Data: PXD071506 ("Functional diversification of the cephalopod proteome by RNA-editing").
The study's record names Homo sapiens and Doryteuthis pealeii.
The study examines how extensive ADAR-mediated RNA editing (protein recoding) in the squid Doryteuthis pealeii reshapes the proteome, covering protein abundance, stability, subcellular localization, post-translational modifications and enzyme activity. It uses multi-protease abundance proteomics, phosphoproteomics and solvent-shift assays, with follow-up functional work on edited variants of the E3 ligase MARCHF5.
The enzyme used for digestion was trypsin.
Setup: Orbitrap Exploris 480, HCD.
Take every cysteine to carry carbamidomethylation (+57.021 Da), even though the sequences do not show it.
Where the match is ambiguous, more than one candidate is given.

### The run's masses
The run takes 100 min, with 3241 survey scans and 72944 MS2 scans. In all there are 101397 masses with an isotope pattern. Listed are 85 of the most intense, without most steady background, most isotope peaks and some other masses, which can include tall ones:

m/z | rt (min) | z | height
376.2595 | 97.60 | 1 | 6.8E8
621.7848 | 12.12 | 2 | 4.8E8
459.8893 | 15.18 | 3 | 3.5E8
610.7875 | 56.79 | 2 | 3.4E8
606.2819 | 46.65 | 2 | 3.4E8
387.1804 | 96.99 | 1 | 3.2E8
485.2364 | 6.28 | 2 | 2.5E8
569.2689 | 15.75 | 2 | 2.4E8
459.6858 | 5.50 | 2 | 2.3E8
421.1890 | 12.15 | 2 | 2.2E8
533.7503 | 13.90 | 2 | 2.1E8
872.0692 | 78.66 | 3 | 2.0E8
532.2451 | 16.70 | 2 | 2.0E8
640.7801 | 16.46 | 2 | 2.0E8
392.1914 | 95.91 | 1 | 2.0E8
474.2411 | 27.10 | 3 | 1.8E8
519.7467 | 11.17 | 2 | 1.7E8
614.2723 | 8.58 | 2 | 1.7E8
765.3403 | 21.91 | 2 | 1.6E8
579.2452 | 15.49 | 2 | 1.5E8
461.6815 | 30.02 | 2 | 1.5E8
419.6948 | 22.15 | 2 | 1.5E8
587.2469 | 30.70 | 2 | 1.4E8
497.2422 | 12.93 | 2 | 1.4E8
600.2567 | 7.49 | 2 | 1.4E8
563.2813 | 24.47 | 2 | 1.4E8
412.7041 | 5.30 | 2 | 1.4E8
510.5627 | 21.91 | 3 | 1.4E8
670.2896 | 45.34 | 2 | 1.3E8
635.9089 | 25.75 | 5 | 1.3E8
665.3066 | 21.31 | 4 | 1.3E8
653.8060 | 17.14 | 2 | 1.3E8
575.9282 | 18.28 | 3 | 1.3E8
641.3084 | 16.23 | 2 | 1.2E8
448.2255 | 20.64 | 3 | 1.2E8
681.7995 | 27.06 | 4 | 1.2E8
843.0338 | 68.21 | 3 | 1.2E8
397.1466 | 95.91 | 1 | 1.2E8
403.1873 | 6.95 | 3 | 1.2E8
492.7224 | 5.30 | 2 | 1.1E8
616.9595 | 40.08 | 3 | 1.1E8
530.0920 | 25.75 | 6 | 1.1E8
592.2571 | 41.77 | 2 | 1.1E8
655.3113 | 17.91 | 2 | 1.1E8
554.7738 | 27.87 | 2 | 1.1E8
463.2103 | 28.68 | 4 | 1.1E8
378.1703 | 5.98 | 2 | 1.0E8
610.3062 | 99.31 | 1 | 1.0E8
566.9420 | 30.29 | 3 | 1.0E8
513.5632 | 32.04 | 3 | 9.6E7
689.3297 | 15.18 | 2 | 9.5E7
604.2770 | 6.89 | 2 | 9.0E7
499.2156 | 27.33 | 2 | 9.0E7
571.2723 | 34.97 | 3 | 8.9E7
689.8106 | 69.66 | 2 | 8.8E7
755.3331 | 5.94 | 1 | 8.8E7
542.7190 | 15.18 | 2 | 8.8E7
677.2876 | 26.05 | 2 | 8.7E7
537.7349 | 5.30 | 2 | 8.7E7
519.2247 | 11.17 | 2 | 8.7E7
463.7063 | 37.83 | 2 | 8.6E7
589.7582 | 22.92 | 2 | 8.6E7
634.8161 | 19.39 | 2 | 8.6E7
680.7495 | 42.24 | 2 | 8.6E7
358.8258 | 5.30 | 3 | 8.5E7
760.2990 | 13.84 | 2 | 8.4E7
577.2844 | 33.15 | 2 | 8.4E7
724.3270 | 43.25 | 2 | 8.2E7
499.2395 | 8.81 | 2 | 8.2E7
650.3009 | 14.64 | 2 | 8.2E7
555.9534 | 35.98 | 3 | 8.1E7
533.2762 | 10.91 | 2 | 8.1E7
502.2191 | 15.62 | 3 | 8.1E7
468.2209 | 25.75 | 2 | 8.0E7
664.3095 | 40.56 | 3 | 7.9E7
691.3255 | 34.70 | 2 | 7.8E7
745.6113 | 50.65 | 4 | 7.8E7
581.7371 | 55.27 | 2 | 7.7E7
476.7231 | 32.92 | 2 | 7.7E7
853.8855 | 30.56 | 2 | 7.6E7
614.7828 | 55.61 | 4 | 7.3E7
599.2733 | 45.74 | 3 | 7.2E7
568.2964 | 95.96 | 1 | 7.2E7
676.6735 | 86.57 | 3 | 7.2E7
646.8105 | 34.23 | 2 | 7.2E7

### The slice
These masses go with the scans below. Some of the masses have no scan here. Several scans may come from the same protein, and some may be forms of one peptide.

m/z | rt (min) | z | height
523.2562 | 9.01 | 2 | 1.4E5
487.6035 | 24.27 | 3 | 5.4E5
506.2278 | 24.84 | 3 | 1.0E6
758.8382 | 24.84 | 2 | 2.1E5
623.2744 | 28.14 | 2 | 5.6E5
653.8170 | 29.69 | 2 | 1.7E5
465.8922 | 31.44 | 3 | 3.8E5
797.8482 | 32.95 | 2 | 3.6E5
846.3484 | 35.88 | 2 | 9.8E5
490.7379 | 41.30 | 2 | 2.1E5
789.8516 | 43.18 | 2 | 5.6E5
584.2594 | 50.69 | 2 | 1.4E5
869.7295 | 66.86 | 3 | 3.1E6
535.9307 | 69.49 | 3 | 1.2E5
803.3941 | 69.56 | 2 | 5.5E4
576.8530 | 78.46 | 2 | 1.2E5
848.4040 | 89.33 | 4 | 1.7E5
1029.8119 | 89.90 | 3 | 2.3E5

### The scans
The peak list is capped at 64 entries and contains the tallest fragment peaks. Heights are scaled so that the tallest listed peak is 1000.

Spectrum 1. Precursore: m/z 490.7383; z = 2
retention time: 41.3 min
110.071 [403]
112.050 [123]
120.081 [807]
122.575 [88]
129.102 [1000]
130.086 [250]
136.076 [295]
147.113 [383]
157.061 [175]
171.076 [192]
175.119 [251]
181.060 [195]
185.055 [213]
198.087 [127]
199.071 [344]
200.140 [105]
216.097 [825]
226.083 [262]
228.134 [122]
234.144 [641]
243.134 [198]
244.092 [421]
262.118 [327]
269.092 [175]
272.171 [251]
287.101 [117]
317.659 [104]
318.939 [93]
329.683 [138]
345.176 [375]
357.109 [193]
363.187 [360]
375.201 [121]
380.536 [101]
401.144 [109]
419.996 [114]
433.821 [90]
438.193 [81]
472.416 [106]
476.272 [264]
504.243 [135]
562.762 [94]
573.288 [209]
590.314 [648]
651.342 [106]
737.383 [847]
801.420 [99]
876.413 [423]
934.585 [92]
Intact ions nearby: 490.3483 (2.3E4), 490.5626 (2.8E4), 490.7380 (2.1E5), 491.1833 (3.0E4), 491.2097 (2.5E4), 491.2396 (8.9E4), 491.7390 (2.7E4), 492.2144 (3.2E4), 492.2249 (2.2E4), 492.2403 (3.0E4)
Peak labels: 147.113 = y1, 234.144 = y2, 363.187 = y3, 476.272 = y4, 590.314 = y5, 737.383 = y6, 244.092 = b2, 129.102 = y1-H2O, 130.086 = y1-NH3, 345.176 = y3-H2O, 573.288 = y5-NH3, 226.083 = b2-H2O, 216.097 = a2, 200.140 = internal NL-CO, 228.134 = internal NL, 243.134 = internal LE, 262.118 = internal FN, 375.201 = internal FNL, 504.243 = internal EFNL, 120.081 = immonium F
Call: NEFNLESK
Posterior probability: 0.98

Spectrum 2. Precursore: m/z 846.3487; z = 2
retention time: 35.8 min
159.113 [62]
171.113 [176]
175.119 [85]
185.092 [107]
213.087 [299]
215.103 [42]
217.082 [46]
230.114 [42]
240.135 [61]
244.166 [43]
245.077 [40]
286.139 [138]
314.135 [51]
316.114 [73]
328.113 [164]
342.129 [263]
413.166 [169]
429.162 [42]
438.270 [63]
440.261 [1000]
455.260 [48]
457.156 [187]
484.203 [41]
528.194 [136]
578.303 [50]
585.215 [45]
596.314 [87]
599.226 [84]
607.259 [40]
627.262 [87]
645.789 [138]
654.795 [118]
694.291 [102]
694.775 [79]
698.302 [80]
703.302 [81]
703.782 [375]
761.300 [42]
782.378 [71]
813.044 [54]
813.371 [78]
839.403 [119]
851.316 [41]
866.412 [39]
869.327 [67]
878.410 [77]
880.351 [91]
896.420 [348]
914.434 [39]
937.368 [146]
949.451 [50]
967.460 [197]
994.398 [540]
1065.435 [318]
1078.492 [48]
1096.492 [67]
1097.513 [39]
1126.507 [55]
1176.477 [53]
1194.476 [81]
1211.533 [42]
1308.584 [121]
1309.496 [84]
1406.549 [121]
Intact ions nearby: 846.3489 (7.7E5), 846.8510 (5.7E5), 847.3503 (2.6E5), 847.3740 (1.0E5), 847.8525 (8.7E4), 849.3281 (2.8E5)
Peak labels: none made
Call: not identified

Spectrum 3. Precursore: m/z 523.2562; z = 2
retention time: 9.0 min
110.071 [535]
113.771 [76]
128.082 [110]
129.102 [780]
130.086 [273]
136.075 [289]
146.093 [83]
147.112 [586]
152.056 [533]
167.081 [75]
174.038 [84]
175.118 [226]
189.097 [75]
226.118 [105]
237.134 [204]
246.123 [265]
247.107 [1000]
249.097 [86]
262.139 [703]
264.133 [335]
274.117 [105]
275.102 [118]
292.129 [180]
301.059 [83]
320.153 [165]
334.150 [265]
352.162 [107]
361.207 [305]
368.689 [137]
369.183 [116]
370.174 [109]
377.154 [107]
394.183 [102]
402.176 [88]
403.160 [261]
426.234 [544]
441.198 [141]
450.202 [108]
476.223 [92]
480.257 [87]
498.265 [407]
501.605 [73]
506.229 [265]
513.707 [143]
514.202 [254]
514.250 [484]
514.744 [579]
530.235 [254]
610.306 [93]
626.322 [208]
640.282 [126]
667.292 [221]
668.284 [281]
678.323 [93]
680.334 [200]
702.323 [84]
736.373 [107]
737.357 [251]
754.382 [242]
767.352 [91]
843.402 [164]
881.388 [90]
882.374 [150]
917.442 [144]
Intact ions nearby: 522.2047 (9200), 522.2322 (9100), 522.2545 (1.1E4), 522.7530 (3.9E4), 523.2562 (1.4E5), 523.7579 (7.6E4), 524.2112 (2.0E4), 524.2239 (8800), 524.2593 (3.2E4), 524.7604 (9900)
Peak labels: 147.112 = y1, 262.139 = y2, 361.207 = y3, 498.265 = y4, 626.322 = y5, 754.382 = y6, 917.442 = y7, 292.129 = b2, 450.202 = b7²⁺, 129.102 = y1-H2O, 130.086 = y1-NH3, 480.257 = y4-H2O, 736.373 = y6-H2O, 737.357 = y6-NH3, 368.689 = y6-H2O²⁺, 369.183 = y6-NH3²⁺, 274.117 = b2-H2O, 275.102 = b2-NH3, 402.176 = b3-H2O, 403.160 = b3-NH3, 530.235 = b4-H2O, 667.292 = b5-H2O, 334.150 = b5-H2O²⁺, 881.388 = b7-H2O, 882.374 = b7-NH3, 441.198 = b7-H2O²⁺, 264.133 = a2, 514.250 = precursor-H2O²⁺, 514.744 = precursor-NH3²⁺, 237.134 = internal HV, 352.162 = internal HVD, 394.183 = internal QQH, 110.071 = immonium H, 136.075 = immonium Y
Call: QYQQHVDK
Posterior probability: 0.99

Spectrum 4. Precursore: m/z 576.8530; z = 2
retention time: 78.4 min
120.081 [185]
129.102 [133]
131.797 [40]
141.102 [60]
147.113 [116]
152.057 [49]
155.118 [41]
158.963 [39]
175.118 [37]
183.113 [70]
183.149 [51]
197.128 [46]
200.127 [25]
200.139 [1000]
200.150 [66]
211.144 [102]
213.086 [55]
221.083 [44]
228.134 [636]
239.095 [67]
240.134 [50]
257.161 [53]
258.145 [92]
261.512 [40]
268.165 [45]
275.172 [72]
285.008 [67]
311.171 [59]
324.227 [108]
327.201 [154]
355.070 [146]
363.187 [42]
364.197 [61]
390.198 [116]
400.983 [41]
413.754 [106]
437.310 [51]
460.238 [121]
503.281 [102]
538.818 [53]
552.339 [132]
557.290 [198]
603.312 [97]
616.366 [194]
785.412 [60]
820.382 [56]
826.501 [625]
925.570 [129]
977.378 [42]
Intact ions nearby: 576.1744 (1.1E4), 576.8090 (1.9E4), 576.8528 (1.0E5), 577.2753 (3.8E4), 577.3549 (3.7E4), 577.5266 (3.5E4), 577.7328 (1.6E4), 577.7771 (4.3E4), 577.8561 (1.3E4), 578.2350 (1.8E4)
Peak labels: 147.113 = y1, 275.172 = y2, 390.198 = y3, 503.281 = y4, 616.366 = y5, 826.501 = y7, 413.754 = y7²⁺, 925.570 = y8, 228.134 = b2, 327.201 = b3, 129.102 = y1-H2O, 257.161 = y2-H2O, 258.145 = y2-NH3, 200.139 = a2, 183.149 = internal PI-CO, 197.128 = internal VP, 211.144 = internal PI, 324.227 = internal PIL, 437.310 = internal PILL, 552.339 = internal PILLD
Call: NIVPILLDQK
Posterior probability: 0.99

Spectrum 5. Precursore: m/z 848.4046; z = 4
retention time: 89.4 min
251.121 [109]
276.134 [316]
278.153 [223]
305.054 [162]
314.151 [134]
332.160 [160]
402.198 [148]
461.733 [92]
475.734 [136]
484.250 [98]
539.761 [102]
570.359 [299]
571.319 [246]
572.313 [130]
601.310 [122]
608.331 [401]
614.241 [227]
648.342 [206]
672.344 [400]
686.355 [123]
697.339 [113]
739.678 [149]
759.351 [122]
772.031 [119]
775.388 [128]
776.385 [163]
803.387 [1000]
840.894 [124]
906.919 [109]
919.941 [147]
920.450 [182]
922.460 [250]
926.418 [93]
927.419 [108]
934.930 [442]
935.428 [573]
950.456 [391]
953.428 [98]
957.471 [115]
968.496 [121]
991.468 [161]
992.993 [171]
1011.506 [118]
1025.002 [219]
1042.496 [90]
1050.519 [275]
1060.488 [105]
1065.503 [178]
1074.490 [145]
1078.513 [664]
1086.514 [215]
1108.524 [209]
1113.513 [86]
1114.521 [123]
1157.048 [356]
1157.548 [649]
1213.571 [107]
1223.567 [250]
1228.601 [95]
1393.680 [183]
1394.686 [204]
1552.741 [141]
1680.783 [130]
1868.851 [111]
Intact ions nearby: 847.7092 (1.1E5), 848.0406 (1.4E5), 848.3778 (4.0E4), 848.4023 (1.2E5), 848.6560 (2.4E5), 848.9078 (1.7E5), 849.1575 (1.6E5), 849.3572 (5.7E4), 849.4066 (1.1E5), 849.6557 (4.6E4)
Peak labels: 278.153 = y2, 957.471 = y8, 1086.514 = y9, 1223.567 = y10, 1393.680 = y12, 697.339 = y12²⁺, 776.385 = y14²⁺, 1680.783 = y15, 840.894 = y15²⁺, 1868.851 = y17, 934.930 = y17²⁺, 991.468 = y18²⁺, 1108.524 = y20²⁺, 1157.048 = y21²⁺, 601.310 = b5, 672.344 = b6, 803.387 = b7, 402.198 = b7²⁺, 950.456 = b8, 475.734 = b8²⁺, 1078.513 = b9, 539.761 = b9²⁺, 926.418 = y17-NH3²⁺, 1157.548 = b10-H2O, 775.388 = a7, 922.460 = a8, 1050.519 = a9, 276.134 = internal FQ, 314.151 = internal PSF-H2O, 332.160 = internal PSF, 935.428 = y17²⁺+i, 1394.686 = y12+i
Call: FRAPEAMFQPSFLGMESAGIHETTYNSIMK
Posterior probability: 0.99

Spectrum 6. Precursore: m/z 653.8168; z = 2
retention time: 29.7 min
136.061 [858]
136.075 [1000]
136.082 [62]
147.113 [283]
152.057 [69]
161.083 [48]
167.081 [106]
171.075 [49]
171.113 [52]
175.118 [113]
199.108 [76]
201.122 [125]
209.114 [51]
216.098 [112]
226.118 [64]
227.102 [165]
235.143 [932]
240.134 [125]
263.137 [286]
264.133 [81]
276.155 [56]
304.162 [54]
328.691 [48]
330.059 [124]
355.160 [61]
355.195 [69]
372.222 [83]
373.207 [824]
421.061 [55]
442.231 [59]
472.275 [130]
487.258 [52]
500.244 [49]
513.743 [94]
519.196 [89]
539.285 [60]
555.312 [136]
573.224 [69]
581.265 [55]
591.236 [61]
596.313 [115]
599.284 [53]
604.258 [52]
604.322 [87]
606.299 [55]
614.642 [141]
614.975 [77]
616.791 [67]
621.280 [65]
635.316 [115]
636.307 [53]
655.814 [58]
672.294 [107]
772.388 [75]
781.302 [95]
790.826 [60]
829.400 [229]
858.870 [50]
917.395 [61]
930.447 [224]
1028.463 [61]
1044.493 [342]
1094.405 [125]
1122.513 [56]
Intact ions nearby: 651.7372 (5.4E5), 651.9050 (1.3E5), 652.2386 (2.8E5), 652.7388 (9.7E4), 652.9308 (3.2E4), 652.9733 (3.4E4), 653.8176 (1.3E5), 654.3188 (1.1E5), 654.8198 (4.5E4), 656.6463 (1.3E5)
Peak labels: 147.113 = y1, 276.155 = y2, 373.207 = y3, 472.275 = y4, 772.388 = y7, 829.400 = y8, 930.447 = y9, 1044.493 = y10, 263.137 = b2, 355.195 = y3-H2O, 513.743 = y10-H2O²⁺, 917.395 = b9-NH3, 235.143 = a2, 199.108 = internal PE-CO, 216.098 = internal NT, 227.102 = internal PE, 136.075 = immonium Y
Call: YVNTGGNEVPEK
Posterior probability: 0.99

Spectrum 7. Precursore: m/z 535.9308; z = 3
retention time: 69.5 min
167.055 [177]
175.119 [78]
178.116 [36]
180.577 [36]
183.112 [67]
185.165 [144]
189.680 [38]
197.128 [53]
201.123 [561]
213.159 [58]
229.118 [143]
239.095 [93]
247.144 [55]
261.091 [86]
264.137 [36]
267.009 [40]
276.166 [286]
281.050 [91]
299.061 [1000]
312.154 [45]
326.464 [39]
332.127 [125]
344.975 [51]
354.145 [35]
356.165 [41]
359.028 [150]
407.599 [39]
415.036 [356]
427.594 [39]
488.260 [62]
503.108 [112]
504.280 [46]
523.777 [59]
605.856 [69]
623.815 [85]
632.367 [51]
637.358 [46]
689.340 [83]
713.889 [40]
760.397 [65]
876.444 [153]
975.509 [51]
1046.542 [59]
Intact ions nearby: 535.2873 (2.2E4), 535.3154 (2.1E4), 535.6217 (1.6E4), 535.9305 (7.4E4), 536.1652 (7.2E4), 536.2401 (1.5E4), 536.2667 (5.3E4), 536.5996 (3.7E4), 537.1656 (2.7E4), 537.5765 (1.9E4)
Peak labels: 175.119 = y1, 276.166 = y2, 504.280 = y4, 632.367 = y5, 876.444 = y7, 975.509 = y8, 488.260 = y8²⁺, 1046.542 = y9, 523.777 = y9²⁺, 623.815 = y11²⁺, 689.340 = y12²⁺, 229.118 = b2, 201.123 = a2, 332.127 = internal MEA
Call: DIMEAAVEDKLDTR
Posterior probability: 0.99

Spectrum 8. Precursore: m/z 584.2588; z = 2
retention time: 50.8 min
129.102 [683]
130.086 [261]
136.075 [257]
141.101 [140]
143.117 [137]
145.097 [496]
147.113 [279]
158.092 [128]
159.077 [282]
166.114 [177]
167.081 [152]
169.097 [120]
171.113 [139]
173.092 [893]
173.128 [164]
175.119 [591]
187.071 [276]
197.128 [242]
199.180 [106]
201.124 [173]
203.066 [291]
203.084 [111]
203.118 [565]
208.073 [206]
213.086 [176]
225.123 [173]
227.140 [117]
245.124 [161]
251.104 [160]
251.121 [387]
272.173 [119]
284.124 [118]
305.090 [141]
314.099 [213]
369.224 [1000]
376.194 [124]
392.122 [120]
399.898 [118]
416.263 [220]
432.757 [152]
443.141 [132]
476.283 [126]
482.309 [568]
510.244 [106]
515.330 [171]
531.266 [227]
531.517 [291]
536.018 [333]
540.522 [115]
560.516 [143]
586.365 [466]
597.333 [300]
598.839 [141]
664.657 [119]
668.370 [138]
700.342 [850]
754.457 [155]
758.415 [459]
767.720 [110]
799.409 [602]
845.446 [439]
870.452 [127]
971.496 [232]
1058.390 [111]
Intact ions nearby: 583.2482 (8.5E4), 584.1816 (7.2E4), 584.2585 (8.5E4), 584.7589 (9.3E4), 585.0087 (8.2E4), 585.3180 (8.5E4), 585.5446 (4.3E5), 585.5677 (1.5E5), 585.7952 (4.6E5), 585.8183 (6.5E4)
Peak labels: none made
Call: not identified

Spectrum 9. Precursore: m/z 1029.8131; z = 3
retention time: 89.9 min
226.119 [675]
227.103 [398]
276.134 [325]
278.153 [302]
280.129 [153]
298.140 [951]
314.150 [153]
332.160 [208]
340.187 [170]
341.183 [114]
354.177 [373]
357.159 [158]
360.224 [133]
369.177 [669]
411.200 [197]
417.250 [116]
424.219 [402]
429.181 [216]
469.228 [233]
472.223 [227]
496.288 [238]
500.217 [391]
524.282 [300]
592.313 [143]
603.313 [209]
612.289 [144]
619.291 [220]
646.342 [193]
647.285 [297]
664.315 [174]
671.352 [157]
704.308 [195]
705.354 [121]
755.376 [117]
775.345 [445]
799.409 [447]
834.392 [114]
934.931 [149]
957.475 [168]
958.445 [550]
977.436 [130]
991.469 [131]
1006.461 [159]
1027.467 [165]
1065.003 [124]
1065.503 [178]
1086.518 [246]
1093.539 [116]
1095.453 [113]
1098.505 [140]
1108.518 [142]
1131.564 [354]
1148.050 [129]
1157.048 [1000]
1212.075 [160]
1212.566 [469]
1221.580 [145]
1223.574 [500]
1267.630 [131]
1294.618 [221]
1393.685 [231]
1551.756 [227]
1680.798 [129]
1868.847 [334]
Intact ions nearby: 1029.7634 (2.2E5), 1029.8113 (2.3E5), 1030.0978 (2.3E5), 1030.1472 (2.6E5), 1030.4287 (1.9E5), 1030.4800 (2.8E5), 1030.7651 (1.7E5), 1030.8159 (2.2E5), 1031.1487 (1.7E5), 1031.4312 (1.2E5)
Compared with scan 5, the neutral mass is about 303.17 Da lighter. The peaks in common include that scan's y10, y12, y15, y17, y17²⁺, y18²⁺, y20²⁺ and y21²⁺. Moved by the same mass: that scan's b5 to 298.140 (b3 here), b6 to 369.177 (b4 here), b7 to 500.217 (b5 here), b8 to 647.285 (b6 here), b9 to 775.345 (b7 here).
Peak labels: 278.153 = y2, 592.313 = y5, 755.376 = y6, 957.475 = y8, 1086.518 = y9, 1223.574 = y10, 612.289 = y10²⁺, 1393.685 = y12, 1551.756 = y14, 1680.798 = y15, 1868.847 = y17, 934.931 = y17²⁺, 991.469 = y18²⁺, 1065.003 = y19²⁺, 1108.518 = y20²⁺, 1157.048 = y21²⁺, 1294.618 = y23²⁺, 298.140 = b3, 369.177 = b4, 500.217 = b5, 647.285 = b6, 775.345 = b7, 1148.050 = y21-H2O²⁺, 1212.075 = y22-H2O²⁺, 1212.566 = y22-NH3²⁺, 280.129 = b3-H2O, 341.183 = a4, 472.223 = a5, 619.291 = a6, 226.119 = internal QP, 227.103 = internal PE, 276.134 = internal FQ, 314.150 = internal PSF-H2O, 332.160 = internal PSF, 429.181 = internal PEAM, 704.308 = internal PEAMFQ, 1065.503 = y19²⁺+i
Call: APEAMFQPSFLGMESAGIHETTYNSIMK
Posterior probability: 0.99

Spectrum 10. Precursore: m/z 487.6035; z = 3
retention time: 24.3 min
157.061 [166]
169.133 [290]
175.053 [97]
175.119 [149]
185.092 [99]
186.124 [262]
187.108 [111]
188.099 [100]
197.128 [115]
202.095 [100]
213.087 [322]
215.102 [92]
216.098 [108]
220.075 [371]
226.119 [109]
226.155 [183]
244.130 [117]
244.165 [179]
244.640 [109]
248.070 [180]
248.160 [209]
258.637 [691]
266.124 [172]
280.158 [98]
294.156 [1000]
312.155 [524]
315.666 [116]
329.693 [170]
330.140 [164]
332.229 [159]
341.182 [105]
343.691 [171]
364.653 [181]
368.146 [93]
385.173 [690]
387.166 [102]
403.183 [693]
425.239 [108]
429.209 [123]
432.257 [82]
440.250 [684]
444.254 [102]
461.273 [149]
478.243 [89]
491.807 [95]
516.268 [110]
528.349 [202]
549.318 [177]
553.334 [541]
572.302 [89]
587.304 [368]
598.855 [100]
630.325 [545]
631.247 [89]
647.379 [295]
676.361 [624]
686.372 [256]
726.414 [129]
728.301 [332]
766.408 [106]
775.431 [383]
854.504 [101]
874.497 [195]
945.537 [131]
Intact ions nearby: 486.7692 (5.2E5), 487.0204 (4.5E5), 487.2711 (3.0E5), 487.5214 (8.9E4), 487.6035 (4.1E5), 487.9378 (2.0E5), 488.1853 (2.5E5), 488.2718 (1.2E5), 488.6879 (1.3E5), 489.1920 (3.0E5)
Peak labels: 248.160 = y2, 461.273 = y4, 676.361 = y6, 775.431 = y7, 874.497 = y8, 945.537 = y9, 266.124 = b2, 403.183 = b3, 202.095 = b3²⁺, 516.268 = b4, 258.637 = b4²⁺, 587.304 = b5, 294.156 = b5²⁺, 686.372 = b6, 343.691 = b6²⁺, 572.302 = y5-NH3, 385.173 = b3-H2O, 187.108 = internal VS, 216.098 = internal SQ, 330.140 = internal SQN, 429.209 = internal VSQN
Call: HQHIAVVSQNVTK
Posterior probability: 0.99

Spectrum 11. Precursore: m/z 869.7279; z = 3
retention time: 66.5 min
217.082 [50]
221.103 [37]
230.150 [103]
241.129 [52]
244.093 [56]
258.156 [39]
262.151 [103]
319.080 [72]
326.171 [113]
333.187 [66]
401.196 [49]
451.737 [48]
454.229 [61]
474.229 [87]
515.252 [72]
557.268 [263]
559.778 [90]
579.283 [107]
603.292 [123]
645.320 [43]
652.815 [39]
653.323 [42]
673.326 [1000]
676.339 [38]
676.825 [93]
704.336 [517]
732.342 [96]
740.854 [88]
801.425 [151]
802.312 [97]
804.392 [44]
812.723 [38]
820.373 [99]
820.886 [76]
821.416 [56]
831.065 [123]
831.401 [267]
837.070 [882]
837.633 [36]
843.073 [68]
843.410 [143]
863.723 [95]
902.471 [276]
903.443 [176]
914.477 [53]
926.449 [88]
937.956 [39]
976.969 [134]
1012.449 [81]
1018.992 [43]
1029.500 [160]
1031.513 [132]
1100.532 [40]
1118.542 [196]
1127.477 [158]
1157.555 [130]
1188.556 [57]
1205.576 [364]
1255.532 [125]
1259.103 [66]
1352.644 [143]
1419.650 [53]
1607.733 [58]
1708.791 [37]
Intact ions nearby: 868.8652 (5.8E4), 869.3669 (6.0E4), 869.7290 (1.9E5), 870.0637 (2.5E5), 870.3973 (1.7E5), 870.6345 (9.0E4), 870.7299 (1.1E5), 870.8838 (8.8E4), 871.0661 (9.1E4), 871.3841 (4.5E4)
Peak labels: none made
Call: not identified

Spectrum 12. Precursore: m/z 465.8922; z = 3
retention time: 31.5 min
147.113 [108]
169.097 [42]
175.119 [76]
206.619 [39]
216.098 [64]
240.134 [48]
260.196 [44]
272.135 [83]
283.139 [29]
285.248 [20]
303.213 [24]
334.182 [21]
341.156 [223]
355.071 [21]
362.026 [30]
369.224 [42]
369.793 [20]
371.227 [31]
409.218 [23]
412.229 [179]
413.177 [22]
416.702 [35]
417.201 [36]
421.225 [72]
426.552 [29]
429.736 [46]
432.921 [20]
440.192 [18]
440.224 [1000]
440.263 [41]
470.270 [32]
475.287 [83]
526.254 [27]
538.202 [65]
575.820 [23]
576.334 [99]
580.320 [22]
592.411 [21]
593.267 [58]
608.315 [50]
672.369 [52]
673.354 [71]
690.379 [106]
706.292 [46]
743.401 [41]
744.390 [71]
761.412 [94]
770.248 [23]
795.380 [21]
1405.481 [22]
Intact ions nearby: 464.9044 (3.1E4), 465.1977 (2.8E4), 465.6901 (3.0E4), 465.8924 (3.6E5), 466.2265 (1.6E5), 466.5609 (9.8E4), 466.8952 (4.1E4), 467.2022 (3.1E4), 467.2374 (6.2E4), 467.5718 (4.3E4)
Peak labels: none made
Call: no confident match

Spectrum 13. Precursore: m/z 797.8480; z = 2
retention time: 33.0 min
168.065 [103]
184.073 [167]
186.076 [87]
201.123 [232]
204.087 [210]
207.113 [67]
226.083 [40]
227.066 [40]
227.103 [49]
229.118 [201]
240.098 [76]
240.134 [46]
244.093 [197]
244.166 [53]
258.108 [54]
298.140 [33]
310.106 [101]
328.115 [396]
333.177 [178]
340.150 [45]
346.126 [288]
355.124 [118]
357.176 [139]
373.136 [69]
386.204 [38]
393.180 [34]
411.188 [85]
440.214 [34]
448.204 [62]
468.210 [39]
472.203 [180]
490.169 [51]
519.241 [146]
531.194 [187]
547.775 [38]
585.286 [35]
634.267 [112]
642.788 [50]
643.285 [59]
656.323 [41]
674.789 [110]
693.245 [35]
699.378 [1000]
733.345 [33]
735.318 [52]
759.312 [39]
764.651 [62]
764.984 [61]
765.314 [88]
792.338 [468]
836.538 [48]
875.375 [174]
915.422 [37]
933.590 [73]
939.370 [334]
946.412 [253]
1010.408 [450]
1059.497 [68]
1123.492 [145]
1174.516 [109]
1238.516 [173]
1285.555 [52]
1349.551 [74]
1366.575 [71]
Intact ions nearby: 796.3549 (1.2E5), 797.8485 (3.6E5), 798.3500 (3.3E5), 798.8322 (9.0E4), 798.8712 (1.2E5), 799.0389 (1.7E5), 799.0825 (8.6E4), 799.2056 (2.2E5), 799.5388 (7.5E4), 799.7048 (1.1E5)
Peak labels: 333.177 = y3, 448.204 = y4, 519.241 = y5, 634.267 = y6, 735.318 = y7, 792.338 = y8, 939.370 = y9, 1010.408 = y10, 1123.492 = y11, 1238.516 = y12, 1366.575 = y13, 229.118 = b2, 357.176 = b3, 472.203 = b4, 585.286 = b5, 656.323 = b6, 875.375 = y9-CH4SO, 946.412 = y10-CH4SO, 1059.497 = y11-CH4SO, 1174.516 = y12-CH4SO, 1349.551 = y13-NH3, 674.789 = y13-H2O²⁺, 340.150 = b3-NH3, 201.123 = a2, 244.093 = internal ADG, 355.124 = internal EQD-H2O, 373.136 = internal EQD
Call: VEQDLAM(ox)GTDADGEK
Posterior probability: 0.99

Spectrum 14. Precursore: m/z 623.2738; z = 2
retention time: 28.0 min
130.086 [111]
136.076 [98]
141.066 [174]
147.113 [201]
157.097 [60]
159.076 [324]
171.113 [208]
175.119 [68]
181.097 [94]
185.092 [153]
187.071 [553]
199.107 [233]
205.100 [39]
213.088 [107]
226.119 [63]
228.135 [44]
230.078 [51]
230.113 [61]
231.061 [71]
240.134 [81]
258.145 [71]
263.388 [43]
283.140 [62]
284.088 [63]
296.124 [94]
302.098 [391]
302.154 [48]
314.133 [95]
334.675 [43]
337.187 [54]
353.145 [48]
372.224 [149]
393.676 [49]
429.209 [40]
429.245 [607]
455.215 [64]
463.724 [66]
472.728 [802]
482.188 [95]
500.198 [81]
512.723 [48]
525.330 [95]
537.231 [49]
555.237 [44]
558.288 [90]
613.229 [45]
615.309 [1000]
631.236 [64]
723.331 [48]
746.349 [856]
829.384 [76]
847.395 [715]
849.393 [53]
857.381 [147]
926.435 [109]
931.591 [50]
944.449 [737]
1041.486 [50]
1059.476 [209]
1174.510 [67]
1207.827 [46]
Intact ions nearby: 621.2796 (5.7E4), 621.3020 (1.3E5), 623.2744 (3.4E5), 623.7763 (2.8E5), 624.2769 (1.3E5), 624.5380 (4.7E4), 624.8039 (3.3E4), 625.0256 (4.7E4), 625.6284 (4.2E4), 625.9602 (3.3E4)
Peak labels: 147.113 = y1, 372.224 = y3, 429.245 = y4, 558.288 = y5, 615.309 = y6, 746.349 = y7, 847.395 = y8, 944.449 = y9, 472.728 = y9²⁺, 1059.476 = y10, 1174.510 = y11, 187.071 = b2, 302.098 = b3, 500.198 = b5, 631.236 = b6, 130.086 = y1-NH3, 258.145 = y2-NH3, 829.384 = y8-H2O, 926.435 = y9-H2O, 463.724 = y9-H2O²⁺, 284.088 = b3-H2O, 482.188 = b5-H2O, 613.229 = b6-H2O, 159.076 = a2, 171.113 = internal PT-CO, 181.097 = internal PT-H2O, 185.092 = internal DP-CO, 199.107 = internal PT, 213.088 = internal DP, 226.119 = internal PQ, 231.061 = internal DD, 283.140 = internal GPQ, 296.124 = internal DPT-H2O, 314.133 = internal DPT
Call: ADDPTMGEGPQK
Posterior probability: 0.99

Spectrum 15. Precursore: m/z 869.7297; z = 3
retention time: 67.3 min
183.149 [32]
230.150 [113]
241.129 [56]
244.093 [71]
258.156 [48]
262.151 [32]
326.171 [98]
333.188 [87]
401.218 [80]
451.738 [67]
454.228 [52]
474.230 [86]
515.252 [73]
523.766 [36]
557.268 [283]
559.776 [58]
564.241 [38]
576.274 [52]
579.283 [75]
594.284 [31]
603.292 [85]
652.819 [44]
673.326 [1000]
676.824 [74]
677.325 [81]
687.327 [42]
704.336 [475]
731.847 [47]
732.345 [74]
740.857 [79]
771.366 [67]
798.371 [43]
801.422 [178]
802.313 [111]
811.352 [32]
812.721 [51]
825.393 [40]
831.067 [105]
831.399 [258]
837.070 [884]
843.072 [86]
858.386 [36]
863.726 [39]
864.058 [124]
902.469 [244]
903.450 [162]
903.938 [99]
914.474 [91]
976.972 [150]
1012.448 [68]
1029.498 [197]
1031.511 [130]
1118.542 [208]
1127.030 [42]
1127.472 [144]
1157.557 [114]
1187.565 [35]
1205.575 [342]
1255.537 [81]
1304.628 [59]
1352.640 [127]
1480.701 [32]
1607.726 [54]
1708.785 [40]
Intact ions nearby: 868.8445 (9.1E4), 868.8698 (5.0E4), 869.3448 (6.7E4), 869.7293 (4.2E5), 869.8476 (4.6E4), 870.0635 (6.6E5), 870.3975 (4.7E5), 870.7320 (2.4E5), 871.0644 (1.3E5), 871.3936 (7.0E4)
Peak labels: none made
Call: unassigned

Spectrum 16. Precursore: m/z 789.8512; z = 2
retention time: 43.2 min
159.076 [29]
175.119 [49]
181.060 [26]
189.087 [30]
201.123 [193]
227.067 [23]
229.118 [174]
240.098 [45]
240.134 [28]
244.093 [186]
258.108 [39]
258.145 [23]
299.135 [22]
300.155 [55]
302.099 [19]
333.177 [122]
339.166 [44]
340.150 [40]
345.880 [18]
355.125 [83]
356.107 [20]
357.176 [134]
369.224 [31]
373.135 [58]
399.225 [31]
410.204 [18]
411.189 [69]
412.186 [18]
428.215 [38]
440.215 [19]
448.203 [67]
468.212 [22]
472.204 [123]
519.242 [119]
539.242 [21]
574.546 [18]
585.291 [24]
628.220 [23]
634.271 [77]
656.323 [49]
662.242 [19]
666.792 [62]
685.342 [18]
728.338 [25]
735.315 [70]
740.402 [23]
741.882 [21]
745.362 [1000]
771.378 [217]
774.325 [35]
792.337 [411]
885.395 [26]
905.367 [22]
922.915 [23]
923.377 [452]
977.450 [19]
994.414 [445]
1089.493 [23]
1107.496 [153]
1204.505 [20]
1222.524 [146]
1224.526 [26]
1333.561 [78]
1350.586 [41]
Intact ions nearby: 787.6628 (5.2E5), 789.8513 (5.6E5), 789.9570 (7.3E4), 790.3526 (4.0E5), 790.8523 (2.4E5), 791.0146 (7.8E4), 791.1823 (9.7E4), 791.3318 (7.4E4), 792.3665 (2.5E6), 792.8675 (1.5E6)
Relative to scan 13, the neutral mass is about 15.99 Da lighter. The peaks in common include scan 13's b5, b6, y3, y4, y5, y6, y7 and y8. Moved by the same mass: scan 13's y9 to 923.377, y10 to 994.414, y11 to 1107.496, y12 to 1222.524, y13 to 1350.586.
Peak labels: 333.177 = y3, 448.203 = y4, 519.242 = y5, 634.271 = y6, 735.315 = y7, 792.337 = y8, 923.377 = y9, 994.414 = y10, 1107.496 = y11, 1222.524 = y12, 1350.586 = y13, 229.118 = b2, 357.176 = b3, 472.204 = b4, 585.291 = b5, 656.323 = b6, 258.145 = y2-H2O, 774.325 = y8-H2O, 905.367 = y9-H2O, 1089.493 = y11-H2O, 1204.505 = y12-H2O, 1333.561 = y13-NH3, 666.792 = y13-H2O²⁺, 339.166 = b3-H2O, 340.150 = b3-NH3, 201.123 = a2, 159.076 = internal GT, 240.098 = internal EQ-H2O, 244.093 = internal QD, 258.108 = internal EQ, 300.155 = internal DLA, 302.099 = internal DAD, 355.125 = internal EQD-H2O, 373.135 = internal EQD, 428.215 = internal QDLA
Call: VEQDLAMGTDADGEK
Posterior probability: 0.99

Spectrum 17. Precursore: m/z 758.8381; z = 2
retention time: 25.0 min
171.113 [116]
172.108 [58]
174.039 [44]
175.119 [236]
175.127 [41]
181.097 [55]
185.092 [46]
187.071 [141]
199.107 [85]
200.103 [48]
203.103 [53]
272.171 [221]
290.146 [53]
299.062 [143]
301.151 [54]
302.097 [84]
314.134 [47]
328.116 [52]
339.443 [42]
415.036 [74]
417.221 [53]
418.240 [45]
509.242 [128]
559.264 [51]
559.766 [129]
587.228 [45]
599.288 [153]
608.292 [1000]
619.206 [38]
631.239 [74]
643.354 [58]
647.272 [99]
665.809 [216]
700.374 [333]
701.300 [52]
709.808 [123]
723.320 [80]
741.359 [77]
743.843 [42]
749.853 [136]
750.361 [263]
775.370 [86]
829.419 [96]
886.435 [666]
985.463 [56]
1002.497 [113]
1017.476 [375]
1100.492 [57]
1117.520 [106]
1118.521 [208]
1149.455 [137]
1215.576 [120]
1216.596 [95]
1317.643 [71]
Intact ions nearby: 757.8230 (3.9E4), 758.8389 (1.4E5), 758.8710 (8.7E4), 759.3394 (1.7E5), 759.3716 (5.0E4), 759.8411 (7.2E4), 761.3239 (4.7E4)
Against scan 14, this peptide measures about 271.13 Da heavier. Shared peaks include that scan's b2, b3 and b6. Shifted by that mass: that scan's y1 to 418.240 (y3 here), y3 to 643.354 (y5 here), y4 to 700.374 (y6 here), y5 to 829.419 (y7 here), y6 to 886.435 (y8 here).
Peak labels: 175.119 = y1, 290.146 = y2, 418.240 = y3, 643.354 = y5, 700.374 = y6, 829.419 = y7, 886.435 = y8, 1017.476 = y9, 509.242 = y9²⁺, 1118.521 = y10, 559.766 = y10²⁺, 1215.576 = y11, 608.292 = y11²⁺, 665.809 = y12²⁺, 723.320 = y13²⁺, 187.071 = b2, 302.097 = b3, 631.239 = b6, 599.288 = y11-H2O²⁺, 171.113 = internal PT-CO, 181.097 = internal PT-H2O, 199.107 = internal PT, 314.134 = internal DPT, 328.116 = internal DDP
Call: ADDPTMGEGPQKDR
Posterior probability: 0.99

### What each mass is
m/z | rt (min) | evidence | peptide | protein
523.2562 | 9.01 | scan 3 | QYQQHVDK | Sec1-like protein (O62547)
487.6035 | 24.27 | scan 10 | HQHIAVVSQNVTK | Sec1-like protein (O62547)
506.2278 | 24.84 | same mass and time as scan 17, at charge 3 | ADDPTMGEGPQKDR | Sec1-like protein (O62547)
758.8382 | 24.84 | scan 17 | ADDPTMGEGPQKDR | Sec1-like protein (O62547)
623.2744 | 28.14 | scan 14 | ADDPTMGEGPQK | Sec1-like protein (O62547)
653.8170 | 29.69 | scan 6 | YVNTGGNEVPEK | Sec1-like protein (O62547)
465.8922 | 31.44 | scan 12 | unlabelled | -
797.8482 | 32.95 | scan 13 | VEQDLAM(ox)GTDADGEK | Sec1-like protein (O62547)
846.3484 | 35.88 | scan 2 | unlabelled | -
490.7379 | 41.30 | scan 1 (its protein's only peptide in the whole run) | NEFNLESK | RAB11B (or a close relative) (rests on one peptide)
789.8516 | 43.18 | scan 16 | VEQDLAMGTDADGEK | Sec1-like protein (O62547)
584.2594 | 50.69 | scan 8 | unlabelled | -
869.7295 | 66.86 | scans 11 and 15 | unlabelled | -
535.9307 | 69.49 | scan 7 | DIMEAAVEDKLDTR | Sec1-like protein (O62547)
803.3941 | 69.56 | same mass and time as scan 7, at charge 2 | DIMEAAVEDKLDTR | Sec1-like protein (O62547)
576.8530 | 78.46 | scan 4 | NIVPILLDQK | Sec1-like protein (O62547)
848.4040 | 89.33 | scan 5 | FRAPEAMFQPSFLGMESAGIHETTYNSIMK | Actin (Q9NC39)
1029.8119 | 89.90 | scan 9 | APEAMFQPSFLGMESAGIHETTYNSIMK | Actin (Q9NC39)

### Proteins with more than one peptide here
- Scans 3, 4, 6, 7, 10, 13, 14, 16 and 17: 8 peptides of Sec1-like protein (O62547, Doryteuthis pealeii). These scans cover residues 211-224, 263-274, 290-302, 355-362, 366-380, 387-396 and 486-499 of its 591 residues.
- Scans 5 and 9: 2 peptides of Actin (Q9NC39, Doryteuthis pealeii). These scans cover residues 166-195 of its 261 residues.